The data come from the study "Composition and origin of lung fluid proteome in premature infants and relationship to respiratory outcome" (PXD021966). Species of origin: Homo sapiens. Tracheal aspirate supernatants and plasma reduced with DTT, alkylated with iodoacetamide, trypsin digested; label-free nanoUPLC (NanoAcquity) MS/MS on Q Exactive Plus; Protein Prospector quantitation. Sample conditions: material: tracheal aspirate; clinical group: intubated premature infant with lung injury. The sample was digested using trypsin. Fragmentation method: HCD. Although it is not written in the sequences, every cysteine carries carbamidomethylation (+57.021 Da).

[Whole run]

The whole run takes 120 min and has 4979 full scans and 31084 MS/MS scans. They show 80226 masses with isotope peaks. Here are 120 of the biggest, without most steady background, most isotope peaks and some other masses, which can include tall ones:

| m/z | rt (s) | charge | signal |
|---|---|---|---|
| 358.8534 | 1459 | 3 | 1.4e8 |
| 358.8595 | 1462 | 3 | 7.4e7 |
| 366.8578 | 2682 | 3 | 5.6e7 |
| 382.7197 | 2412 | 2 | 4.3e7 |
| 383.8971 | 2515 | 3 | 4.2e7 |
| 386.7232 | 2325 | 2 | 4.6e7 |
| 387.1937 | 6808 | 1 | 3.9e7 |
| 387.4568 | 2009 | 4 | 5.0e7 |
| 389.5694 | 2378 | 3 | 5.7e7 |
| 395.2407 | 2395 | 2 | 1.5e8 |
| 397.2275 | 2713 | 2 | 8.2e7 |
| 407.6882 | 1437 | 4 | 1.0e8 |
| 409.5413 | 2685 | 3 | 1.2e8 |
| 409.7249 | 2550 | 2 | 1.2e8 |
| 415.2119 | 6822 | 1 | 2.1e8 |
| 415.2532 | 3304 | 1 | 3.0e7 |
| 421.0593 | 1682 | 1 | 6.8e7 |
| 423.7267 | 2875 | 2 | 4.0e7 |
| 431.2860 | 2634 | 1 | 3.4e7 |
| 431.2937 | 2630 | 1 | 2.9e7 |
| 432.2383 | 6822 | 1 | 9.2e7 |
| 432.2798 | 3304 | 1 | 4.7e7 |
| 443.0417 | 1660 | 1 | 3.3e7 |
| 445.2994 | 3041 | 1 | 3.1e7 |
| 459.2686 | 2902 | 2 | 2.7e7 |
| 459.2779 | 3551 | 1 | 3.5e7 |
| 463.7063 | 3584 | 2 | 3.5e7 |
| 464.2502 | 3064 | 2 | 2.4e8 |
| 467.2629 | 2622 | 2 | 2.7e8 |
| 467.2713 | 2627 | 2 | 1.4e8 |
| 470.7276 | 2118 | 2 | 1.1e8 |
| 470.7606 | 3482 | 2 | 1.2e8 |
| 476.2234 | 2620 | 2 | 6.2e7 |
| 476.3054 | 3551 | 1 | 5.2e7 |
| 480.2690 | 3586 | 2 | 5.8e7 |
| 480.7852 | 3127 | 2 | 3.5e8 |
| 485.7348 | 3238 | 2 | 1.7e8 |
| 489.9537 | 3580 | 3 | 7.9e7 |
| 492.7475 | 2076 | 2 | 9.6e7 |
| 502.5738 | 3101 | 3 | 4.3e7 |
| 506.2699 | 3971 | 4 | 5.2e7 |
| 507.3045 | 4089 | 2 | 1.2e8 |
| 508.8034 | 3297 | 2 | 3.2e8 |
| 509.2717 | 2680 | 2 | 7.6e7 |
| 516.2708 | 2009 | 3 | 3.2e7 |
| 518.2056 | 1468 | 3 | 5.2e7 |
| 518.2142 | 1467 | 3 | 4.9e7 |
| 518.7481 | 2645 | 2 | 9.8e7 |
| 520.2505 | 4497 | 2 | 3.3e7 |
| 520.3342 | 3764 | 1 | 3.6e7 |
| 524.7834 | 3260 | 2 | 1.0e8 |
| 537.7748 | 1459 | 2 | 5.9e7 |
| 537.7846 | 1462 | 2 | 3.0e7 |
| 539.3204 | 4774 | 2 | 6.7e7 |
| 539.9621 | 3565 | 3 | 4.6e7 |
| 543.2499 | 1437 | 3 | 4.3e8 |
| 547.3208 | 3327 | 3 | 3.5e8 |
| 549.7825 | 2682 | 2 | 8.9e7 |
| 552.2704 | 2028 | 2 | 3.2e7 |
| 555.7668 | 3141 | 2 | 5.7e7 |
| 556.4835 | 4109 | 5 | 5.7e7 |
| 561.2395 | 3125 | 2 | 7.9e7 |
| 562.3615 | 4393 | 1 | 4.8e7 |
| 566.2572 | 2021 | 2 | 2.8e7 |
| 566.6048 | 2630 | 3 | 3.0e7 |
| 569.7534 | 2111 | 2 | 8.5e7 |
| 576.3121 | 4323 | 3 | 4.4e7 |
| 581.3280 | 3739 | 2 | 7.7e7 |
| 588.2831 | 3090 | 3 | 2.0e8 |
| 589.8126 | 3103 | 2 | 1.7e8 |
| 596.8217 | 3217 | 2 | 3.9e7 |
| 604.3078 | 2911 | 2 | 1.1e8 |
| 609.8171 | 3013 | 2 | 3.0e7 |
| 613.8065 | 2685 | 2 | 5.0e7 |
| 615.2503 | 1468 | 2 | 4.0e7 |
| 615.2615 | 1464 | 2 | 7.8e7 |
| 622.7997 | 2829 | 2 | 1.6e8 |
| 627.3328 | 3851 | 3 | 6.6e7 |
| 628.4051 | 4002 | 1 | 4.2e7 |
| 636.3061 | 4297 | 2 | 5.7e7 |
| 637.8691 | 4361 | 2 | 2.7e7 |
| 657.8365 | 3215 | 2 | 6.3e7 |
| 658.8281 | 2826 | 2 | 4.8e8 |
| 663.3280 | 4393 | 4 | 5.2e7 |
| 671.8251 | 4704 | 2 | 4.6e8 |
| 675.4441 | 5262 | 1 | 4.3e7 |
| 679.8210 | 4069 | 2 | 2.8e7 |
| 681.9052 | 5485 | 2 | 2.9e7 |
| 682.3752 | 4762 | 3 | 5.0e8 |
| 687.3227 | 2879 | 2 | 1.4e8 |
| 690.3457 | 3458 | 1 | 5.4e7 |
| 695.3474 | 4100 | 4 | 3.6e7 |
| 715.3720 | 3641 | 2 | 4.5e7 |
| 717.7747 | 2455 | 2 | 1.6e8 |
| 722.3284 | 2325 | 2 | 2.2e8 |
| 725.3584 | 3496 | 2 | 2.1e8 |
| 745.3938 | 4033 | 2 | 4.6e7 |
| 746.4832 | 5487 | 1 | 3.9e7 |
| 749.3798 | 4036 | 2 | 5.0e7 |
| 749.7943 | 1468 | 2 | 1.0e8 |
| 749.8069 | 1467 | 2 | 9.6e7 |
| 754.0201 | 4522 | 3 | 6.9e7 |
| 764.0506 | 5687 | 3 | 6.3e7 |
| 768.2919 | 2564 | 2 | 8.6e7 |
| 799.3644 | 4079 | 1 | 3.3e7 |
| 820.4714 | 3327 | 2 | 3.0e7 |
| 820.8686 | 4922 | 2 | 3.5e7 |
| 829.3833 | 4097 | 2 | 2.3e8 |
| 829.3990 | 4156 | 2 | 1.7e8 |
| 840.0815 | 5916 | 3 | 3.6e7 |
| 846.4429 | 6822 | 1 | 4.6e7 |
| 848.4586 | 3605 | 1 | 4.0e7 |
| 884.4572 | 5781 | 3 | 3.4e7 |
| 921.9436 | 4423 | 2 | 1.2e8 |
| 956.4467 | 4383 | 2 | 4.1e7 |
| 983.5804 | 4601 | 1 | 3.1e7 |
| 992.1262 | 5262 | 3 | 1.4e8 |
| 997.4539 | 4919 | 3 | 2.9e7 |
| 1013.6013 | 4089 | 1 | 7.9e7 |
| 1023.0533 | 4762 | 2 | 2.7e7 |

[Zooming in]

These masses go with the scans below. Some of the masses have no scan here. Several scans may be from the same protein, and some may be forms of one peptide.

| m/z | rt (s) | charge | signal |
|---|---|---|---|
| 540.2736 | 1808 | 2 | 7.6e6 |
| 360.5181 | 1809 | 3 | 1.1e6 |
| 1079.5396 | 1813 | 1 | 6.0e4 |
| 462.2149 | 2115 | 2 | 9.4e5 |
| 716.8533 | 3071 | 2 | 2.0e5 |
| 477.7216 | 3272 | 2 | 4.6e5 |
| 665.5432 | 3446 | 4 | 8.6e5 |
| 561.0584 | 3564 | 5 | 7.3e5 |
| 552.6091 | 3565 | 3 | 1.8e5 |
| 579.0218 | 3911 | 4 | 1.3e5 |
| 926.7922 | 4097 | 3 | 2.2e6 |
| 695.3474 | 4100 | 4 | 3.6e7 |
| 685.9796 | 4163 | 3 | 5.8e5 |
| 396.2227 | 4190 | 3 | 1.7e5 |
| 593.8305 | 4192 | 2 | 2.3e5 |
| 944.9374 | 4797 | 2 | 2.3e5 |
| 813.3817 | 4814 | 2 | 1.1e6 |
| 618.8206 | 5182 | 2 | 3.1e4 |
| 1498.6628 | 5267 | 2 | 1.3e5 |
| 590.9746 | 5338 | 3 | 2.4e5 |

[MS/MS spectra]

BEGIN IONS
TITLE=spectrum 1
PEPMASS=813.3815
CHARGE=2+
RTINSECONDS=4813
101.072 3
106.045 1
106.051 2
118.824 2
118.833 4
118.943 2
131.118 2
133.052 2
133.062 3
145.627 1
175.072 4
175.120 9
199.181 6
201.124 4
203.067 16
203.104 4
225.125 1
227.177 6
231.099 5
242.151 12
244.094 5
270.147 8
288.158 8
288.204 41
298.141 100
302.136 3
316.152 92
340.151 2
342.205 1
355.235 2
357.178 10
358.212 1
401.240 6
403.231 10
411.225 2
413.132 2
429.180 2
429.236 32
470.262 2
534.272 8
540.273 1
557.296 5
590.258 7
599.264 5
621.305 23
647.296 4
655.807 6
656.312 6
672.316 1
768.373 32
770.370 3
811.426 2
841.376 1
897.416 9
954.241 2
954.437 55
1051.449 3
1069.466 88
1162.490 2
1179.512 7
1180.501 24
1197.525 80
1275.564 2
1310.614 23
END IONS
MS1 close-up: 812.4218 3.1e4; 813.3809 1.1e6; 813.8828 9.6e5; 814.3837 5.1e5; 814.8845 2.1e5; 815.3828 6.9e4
Top candidate: DSLLQDGEFSMDLR, 0.99
Marked peaks:
* 298.141 = b3-H2O
* 316.152 = b3
* 1069.466 = y9
* 1197.525 = y10
* 954.437 = y8
* 288.204 = y2
* 768.373 = y6
* 429.236 = b4
* 1180.501 = y10-NH3
* 1310.614 = y11
* 621.305 = y5
* 203.067 = b2
* 242.151 = int(LQ)
* 403.231 = y3
* 357.178 = int(LQD)
* 175.120 = y1
* 897.416 = y7
* 534.272 = y4
* 288.158 = a3
* 590.258 = y10-H2O++
* 1179.512 = y10-H2O
* 656.312 = y11++ isotope
* 655.807 = y11++
* 401.240 = a4
* 227.177 = int(LL)
* 199.181 = int(LL-CO)
* 244.094 = int(QD)
* 557.296 = b5
* 599.264 = y10++
* 647.296 = y11-NH3++
* 201.124 = int(SL)
* 175.072 = a2
* 101.072 = imm. Q
* 1051.449 = y9-H2O
* 355.235 = int(LLQ)
* 470.262 = int(LLQD)
* 411.225 = b4-H2O
* 672.316 = b6
* 540.273 = b5-NH3

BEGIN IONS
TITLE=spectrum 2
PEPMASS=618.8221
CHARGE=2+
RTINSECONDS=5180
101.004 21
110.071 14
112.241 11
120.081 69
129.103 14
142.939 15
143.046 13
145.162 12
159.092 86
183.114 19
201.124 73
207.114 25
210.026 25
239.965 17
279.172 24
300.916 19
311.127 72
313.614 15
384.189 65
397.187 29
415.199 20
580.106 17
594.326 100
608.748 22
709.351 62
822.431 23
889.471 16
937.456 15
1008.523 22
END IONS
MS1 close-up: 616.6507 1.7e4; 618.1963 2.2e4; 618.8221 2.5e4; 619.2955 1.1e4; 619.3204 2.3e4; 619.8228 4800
Top candidate: EVWLDPLHDL, 0.99
Marked peaks:
* 594.326 = y5
* 159.092 = imm. W
* 201.124 = a2
* 384.189 = y3
* 709.351 = y6
* 397.187 = b3-H2O
* 822.431 = y7
* 1008.523 = y8
* 415.199 = b3
* 110.071 = imm. H

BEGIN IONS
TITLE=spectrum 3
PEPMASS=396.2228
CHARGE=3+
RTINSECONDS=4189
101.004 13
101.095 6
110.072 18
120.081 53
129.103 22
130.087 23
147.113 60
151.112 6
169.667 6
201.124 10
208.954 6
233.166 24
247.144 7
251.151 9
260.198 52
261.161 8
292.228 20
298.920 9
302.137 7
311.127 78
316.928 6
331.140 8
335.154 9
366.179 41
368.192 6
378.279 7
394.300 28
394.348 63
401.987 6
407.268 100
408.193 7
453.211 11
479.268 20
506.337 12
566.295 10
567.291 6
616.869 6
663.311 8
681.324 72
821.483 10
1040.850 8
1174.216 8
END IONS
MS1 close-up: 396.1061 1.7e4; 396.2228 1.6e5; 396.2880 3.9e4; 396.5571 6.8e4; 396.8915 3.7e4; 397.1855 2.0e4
Top candidate: DLHLSDVFLK, 0.99
Marked peaks:
* 407.268 = y3
* 681.324 = b6
* 147.113 = y1
* 120.081 = imm. F
* 260.198 = y2
* 366.179 = b3
* 233.166 = int(FL-CO)
* 130.087 = y1-NH3
* 129.103 = y1-H2O
* 479.268 = b4
* 110.072 = imm. H
* 506.337 = y4
* 453.211 = int(HLSD)
* 821.483 = y7
* 566.295 = b5
* 201.124 = a2
* 251.151 = int(LH)
* 663.311 = b6-H2O
* 261.161 = int(FL)
* 302.137 = int(SDV)
* 247.144 = int(VF)

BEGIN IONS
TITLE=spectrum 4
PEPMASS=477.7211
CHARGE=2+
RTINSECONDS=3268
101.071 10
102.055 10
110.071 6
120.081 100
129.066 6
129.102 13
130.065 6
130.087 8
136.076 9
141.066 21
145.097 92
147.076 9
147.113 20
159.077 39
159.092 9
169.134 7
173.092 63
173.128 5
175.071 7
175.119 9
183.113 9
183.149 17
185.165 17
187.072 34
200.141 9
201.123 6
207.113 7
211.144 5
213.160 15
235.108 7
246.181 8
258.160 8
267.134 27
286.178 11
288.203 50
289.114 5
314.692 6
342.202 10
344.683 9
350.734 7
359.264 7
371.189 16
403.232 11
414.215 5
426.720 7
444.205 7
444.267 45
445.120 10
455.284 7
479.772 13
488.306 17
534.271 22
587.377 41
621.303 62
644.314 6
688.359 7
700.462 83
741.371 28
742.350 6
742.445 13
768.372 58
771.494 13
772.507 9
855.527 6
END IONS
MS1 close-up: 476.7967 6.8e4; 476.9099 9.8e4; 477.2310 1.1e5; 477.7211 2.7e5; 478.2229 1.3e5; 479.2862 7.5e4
Against scan 1, this peptide measures about 671.32 Da lighter. The peaks in common include that scan's y1, y2, y3, y4, y5 and y6.
Top candidate: GEFSMDLR, 0.99
Marked peaks:
* 120.081 = imm. F
* 621.303 = y5
* 768.372 = y6
* 288.203 = y2
* 159.077 = a2
* 187.072 = b2
* 534.271 = y4
* 403.232 = y3
* 102.055 = imm. E
* 175.119 = y1

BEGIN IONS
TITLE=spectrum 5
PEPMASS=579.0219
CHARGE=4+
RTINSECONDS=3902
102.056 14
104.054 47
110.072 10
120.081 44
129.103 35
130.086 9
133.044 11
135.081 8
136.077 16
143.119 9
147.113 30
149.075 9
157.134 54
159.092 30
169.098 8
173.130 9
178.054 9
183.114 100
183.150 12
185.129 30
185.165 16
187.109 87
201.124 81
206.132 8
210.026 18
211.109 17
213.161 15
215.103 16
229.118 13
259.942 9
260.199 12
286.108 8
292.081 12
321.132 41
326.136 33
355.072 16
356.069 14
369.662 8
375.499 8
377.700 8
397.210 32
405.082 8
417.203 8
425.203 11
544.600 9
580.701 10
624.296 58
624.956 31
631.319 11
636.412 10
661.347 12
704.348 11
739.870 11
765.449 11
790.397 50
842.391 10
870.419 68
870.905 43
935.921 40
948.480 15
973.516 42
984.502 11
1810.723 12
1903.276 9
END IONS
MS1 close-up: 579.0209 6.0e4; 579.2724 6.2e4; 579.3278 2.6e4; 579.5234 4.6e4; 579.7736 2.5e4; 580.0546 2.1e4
Top candidate: EVDVMCTAFHDNEETFLKK, 0.99
Marked peaks:
* 201.124 = a2
* 870.419 = y14++
* 624.296 = y15+++
* 790.397 = y13++
* 104.054 = imm. M
* 120.081 = imm. F
* 935.921 = y15++
* 129.103 = y1-H2O
* 326.136 = b3-H2O
* 147.113 = y1
* 211.109 = b2-H2O
* 102.056 = a1
* 229.118 = b2
* 425.203 = b4-H2O
* 704.348 = y11++
* 765.449 = y6
* 133.044 = imm. C(cam)
* 739.870 = y12++
* 110.072 = imm. H
* 636.412 = y5
* 130.086 = y1-NH3

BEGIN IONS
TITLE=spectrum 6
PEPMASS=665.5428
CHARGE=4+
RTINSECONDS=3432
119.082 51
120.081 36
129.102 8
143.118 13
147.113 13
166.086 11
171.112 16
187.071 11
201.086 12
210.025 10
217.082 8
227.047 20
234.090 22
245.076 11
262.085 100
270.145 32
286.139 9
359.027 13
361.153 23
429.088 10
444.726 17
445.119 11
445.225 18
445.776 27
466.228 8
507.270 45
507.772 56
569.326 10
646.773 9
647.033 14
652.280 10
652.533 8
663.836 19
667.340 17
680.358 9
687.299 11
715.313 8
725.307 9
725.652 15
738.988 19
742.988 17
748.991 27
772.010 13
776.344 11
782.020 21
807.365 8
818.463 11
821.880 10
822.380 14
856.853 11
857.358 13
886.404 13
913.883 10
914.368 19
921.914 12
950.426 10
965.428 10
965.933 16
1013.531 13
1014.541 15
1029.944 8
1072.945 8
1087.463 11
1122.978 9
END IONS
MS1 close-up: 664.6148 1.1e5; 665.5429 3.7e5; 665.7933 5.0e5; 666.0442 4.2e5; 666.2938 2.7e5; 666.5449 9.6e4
Top candidate: TCVADESAENCDK(+162.05)SLHTLFGDK, 0.30
Marked peaks:
* 262.085 = b2
* 120.081 = imm. F
* 361.153 = b3
* 234.090 = a2
* 147.113 = y1
* 680.358 = y6
* 129.102 = y1-H2O
* 466.228 = y4

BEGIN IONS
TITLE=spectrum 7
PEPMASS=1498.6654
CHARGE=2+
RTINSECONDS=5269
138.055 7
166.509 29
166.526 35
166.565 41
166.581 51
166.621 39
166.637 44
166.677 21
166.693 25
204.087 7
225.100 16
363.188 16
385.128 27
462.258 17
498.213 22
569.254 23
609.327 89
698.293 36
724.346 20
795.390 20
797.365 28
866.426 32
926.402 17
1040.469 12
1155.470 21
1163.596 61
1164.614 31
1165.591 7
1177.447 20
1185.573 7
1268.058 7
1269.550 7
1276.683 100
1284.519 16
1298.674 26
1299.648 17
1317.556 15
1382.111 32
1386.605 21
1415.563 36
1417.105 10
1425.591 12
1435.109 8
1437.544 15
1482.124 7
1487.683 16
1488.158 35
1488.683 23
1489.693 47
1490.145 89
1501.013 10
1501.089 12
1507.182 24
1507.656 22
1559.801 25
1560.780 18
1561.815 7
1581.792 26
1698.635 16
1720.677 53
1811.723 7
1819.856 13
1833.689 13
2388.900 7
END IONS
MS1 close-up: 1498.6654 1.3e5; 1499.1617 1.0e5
Top candidate: SHCIAEVENDEMPADLPSLAADFVESK and a sodium ion in place of a proton (+21.982 Da), position not fixed by the fragments, 0.90
Marked peaks:
* 1276.683 = y12
* 609.327 = y5
* 1490.145 = parent-NH3++
* 1163.596 = y11
* 1720.677 = b15
* 698.293 = b6
* 1382.111 = b25++
* 866.426 = y8
* 797.365 = b7
* 385.128 = b3
* 1559.801 = y15
* 569.254 = b5
* 498.213 = b4
* 1386.605 = y25++
* 795.390 = y7
* 724.346 = y6
* 1177.447 = b10
* 462.258 = y4
* 926.402 = b8
* 363.188 = y3
* 225.100 = b2
* 1437.544 = b12
* 1317.556 = b24++
* 1819.856 = y17
* 1425.591 = b26++
* 1417.105 = b26-NH3++
* 1268.058 = b23++

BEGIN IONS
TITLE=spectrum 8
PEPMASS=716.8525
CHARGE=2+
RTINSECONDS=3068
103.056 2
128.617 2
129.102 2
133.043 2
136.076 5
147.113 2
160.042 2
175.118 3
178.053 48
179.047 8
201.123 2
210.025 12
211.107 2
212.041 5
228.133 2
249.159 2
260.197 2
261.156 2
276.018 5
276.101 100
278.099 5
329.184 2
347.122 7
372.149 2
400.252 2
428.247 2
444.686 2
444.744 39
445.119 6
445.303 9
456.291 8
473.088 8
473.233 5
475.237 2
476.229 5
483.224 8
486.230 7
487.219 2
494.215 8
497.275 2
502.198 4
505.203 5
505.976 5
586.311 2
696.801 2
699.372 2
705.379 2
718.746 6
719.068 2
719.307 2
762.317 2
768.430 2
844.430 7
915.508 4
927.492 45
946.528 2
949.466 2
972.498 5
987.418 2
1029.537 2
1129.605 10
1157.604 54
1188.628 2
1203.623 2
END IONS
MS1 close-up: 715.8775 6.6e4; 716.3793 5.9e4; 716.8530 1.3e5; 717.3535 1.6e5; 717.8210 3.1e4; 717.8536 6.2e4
Top candidate: SVLRPSQFGGQPC, 0.98
Marked peaks:
* 276.101 = y2
* 1157.604 = b11
* 1129.605 = a11
* 179.047 = y1
* 456.291 = b4
* 915.508 = b8
* 768.430 = b7
* 1029.537 = b10
* 133.043 = imm. C(cam)

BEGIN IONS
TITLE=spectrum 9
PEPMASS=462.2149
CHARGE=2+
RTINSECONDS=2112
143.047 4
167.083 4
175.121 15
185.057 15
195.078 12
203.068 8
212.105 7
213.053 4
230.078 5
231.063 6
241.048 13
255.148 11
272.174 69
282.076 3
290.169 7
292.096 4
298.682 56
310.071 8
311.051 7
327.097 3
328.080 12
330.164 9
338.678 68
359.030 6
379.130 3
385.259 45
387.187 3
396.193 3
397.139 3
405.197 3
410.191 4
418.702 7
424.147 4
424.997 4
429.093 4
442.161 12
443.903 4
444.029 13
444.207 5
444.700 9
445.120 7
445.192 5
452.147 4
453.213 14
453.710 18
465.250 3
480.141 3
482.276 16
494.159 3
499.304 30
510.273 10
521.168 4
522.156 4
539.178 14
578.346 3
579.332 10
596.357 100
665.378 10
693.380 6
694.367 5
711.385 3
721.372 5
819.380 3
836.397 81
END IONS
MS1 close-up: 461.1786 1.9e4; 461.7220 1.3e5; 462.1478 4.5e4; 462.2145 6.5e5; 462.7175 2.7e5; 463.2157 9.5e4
Top candidate: unassigned

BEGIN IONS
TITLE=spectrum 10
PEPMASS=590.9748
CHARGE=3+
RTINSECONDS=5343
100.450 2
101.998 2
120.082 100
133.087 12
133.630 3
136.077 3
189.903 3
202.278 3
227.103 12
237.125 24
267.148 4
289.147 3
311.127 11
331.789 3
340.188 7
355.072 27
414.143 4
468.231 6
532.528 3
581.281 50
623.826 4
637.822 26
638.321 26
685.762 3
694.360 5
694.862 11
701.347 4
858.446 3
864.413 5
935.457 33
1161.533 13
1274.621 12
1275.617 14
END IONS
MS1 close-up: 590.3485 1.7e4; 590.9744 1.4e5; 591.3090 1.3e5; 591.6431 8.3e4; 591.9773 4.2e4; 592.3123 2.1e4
Top candidate: RHPYFYAPELLFFA, 0.99
Marked peaks:
* 120.082 = imm. F
* 581.281 = b9++
* 935.457 = b7
* 638.321 = b10++ isotope
* 637.822 = b10++
* 237.125 = y2
* 1275.617 = b10 isotope
* 1161.533 = b9
* 1274.621 = b10
* 227.103 = int(PE)
* 340.188 = int(PEL)
* 468.231 = b7++
* 864.413 = b6
* 694.360 = b11++
* 701.347 = b5
* 136.077 = imm. Y

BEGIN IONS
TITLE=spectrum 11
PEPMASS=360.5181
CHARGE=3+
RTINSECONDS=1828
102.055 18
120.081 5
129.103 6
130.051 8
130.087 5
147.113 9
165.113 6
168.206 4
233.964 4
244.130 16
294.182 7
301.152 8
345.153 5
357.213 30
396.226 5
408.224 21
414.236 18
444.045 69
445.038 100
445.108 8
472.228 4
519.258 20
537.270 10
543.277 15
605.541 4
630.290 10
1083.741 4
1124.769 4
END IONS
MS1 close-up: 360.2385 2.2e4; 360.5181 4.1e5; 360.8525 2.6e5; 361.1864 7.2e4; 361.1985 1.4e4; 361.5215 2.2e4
Top candidate: KDLGEENFK, 0.99
Marked peaks:
* 357.213 = b3
* 408.224 = y3
* 519.258 = y4-H2O
* 102.055 = imm. E
* 414.236 = b4
* 244.130 = b2
* 543.277 = b5
* 537.270 = y4
* 147.113 = y1
* 294.182 = y2
* 129.103 = y1-H2O
* 396.226 = b4-H2O
* 120.081 = imm. F
* 130.087 = y1-NH3

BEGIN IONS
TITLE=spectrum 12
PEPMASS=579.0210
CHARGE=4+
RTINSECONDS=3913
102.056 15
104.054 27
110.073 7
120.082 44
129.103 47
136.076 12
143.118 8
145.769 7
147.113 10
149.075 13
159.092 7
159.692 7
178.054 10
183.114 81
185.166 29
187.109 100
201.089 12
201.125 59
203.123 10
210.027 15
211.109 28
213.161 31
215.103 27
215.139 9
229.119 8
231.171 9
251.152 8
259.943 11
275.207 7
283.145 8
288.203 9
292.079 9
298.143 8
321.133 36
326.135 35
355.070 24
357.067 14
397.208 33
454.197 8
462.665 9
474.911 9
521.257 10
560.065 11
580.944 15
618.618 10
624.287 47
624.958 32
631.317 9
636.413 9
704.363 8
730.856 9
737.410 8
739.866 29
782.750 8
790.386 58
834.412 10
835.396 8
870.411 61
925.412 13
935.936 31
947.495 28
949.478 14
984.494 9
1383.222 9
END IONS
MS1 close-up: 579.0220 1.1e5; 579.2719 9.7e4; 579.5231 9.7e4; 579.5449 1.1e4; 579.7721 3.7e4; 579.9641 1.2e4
The same precursor as scan 5 and at about the same time. Recurring here: scan 5's y1, y5, y11++, y12++, y13++, y14++, y15++ and y15+++.
Top candidate: EVDVMCTAFHDNEETFLKK, 0.99
Marked peaks:
* 870.411 = y14++
* 201.125 = a2
* 790.386 = y13++
* 624.287 = y15+++
* 129.103 = y1-H2O
* 120.082 = imm. F
* 326.135 = b3-H2O
* 935.936 = y15++
* 739.866 = y12++
* 211.109 = b2-H2O
* 104.054 = imm. M
* 102.056 = a1
* 147.113 = y1
* 636.413 = y5
* 730.856 = y12-H2O++
* 229.119 = b2
* 704.363 = y11++
* 110.073 = imm. H
* 275.207 = y2

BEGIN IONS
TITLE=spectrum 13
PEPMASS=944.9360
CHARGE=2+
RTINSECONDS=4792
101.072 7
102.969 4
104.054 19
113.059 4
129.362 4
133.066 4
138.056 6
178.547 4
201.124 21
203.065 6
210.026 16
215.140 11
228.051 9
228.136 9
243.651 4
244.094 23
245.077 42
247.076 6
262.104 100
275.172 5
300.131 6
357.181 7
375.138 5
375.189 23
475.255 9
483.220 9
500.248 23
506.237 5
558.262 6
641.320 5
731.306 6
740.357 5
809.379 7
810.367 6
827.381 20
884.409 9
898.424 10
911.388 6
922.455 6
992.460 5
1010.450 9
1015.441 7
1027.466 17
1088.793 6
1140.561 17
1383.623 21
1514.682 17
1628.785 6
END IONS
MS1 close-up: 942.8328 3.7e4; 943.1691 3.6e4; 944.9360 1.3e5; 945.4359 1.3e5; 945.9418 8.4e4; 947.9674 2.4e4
Top candidate: SLGQNPTEAELQDMINE, 0.99
Marked peaks:
* 262.104 = y2
* 245.077 = y2-NH3
* 244.094 = y2-H2O
* 375.189 = y3
* 500.248 = b5
* 1383.623 = b13
* 201.124 = b2
* 827.381 = b8
* 104.054 = imm. M
* 1027.466 = b10
* 1140.561 = b11
* 1514.682 = b14
* 898.424 = b9
* 1010.450 = b10-NH3
* 228.136 = int(IN)
* 483.220 = b5-NH3
* 101.072 = imm. Q
* 357.181 = y3-H2O
* 809.379 = b8-H2O
* 731.306 = y6-H2O
* 810.367 = b8-NH3
* 300.131 = int(GQN)
* 247.076 = int(DM)
* 506.237 = y4
* 641.320 = int(PTEAEL)

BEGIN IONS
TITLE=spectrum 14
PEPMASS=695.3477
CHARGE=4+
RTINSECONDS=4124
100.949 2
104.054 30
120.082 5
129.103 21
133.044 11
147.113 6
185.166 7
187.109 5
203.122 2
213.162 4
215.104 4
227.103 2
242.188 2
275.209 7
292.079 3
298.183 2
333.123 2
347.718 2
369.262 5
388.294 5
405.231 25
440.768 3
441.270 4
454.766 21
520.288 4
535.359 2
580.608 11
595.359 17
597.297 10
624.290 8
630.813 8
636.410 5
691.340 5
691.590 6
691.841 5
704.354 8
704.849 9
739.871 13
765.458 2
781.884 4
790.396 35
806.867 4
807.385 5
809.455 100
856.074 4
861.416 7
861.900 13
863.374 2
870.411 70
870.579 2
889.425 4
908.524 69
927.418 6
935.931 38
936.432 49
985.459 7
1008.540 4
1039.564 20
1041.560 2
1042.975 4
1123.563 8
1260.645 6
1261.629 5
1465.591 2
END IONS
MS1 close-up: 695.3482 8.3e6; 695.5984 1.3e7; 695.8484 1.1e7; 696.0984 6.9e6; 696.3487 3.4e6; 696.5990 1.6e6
Relative to scan 5, this peptide measures about 465.30 Da heavier. Shared peaks include scan 5's y5, y6, y11++, y12++, y13++, y14++, y15++ and y15+++.
Top candidate: LVRPEVDVMCTAFHDNEETFLKK, 0.99
Marked peaks:
* 809.455 = b7
* 870.411 = y14++
* 908.524 = b8
* 936.432 = y15++ isotope
* 935.931 = y15++
* 790.396 = y13++
* 104.054 = imm. M
* 405.231 = b7++
* 129.103 = y1-H2O
* 454.766 = b8++
* 1039.564 = b9
* 595.359 = b5
* 861.900 = y14-NH3++
* 739.871 = y12++
* 580.608 = y14+++
* 133.044 = imm. C(cam)
* 704.849 = y11++ isotope
* 630.813 = y10++
* 624.290 = y15+++
* 704.354 = y11++
* 1123.563 = y9
* 275.209 = y2
* 185.166 = a2
* 985.459 = y16++
* 147.113 = y1
* 927.418 = y15-NH3++
* 120.082 = imm. F
* 636.410 = y5
* 187.109 = int(VD-CO)
* 369.262 = b3
* 388.294 = y3
* 1008.540 = y8
* 781.884 = y13-NH3++
* 215.104 = int(VD)
* 856.074 = y21+++
* 520.288 = b9++
* 1042.975 = y17++
* 213.162 = b2
* 292.079 = int(MC)
* 298.183 = b5++
* 242.188 = int(LK)
* 333.123 = int(CTA)
* 347.718 = b6++
* 765.458 = y6
* 227.103 = int(PE)
* 535.359 = y4

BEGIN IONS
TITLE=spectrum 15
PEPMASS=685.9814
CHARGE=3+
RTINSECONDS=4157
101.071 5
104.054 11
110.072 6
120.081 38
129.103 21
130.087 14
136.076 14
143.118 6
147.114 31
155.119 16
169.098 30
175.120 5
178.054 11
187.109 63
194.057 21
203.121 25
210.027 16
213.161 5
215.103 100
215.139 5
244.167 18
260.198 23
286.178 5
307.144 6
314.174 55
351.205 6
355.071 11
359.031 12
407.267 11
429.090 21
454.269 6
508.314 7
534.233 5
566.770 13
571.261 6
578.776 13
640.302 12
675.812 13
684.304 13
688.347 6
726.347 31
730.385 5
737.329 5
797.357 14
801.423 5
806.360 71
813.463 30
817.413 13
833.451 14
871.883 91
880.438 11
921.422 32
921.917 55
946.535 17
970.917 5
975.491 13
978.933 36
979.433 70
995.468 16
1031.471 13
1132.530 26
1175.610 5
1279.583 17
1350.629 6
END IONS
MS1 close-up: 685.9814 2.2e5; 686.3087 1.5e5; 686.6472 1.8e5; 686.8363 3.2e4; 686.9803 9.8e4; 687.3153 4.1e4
Top candidate: VDVMCTAFHDNEETFLK, 0.99
Marked peaks:
* 215.103 = b2
* 871.883 = y14++
* 806.360 = y13++
* 979.433 = y16++ isotope
* 187.109 = a2
* 314.174 = b3
* 921.917 = y15++ isotope
* 120.081 = imm. F
* 978.933 = y16++
* 921.422 = y15++
* 726.347 = y12++
* 147.114 = y1
* 1132.530 = y9
* 260.198 = y2
* 129.103 = y1-H2O
* 1279.583 = y10
* 995.468 = y8
* 797.357 = y13-H2O++
* 130.087 = y1-NH3
* 675.812 = y11++
* 566.770 = y9++
* 640.302 = y10++
* 407.267 = y3
* 104.054 = imm. M
* 880.438 = y7
* 508.314 = y4
* 110.072 = imm. H
* 1350.629 = y11
* 286.178 = a3

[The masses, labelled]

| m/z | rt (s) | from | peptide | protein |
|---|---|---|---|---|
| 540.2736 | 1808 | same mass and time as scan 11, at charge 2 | KDLGEENFK | ALB |
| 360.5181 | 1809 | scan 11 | KDLGEENFK | ALB |
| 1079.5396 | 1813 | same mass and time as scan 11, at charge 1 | KDLGEENFK | ALB |
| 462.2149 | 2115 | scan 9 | not assigned | - |
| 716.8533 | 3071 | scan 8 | SVLRPSQFGGQPC | C6 |
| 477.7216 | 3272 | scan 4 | GEFSMDLR | PFN1 |
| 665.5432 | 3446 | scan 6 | TCVADESAENCDK(+162.05)SLHTLFGDK (only a guess) | ALB, if the peptide is right |
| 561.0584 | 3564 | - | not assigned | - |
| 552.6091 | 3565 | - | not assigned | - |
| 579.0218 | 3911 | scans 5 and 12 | EVDVMCTAFHDNEETFLKK | ALB |
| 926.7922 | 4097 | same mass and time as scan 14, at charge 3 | LVRPEVDVMCTAFHDNEETFLKK | ALB |
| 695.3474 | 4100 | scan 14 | LVRPEVDVMCTAFHDNEETFLKK | ALB |
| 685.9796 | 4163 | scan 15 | VDVMCTAFHDNEETFLK | ALB |
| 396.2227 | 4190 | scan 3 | DLHLSDVFLK | C6 |
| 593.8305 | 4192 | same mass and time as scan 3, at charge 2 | DLHLSDVFLK | C6 |
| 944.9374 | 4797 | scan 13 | SLGQNPTEAELQDMINE | CALM1 |
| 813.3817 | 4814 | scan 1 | DSLLQDGEFSMDLR | PFN1 |
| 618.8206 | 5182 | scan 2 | EVWLDPLHDL | FREM2 |
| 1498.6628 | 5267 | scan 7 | SHCIAEVENDEMPADLPSLAADFVESK and a sodium ion in place of a proton (+21.982 Da), position not fixed by the fragments | ALB |
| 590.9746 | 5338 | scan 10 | RHPYFYAPELLFFA | ALB |

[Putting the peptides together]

- Scans 1 and 4: 2 peptides of Profilin-1 (PFN1, P07737). These scans cover residues 76-89 of its 140 residues.
- Scans 3 and 8: 2 peptides of Complement component C6 (C6, P13671). These scans cover residues 105-117 and 331-340 of its 934 residues.
- Scans 5, 7, 10, 11, 12, 14 and 15: 6 peptides of Albumin (ALB, P02768). These scans cover residues 36-44, 139-161, 169-182 and 311-337 of its 609 residues. Scan 6 may belong here too.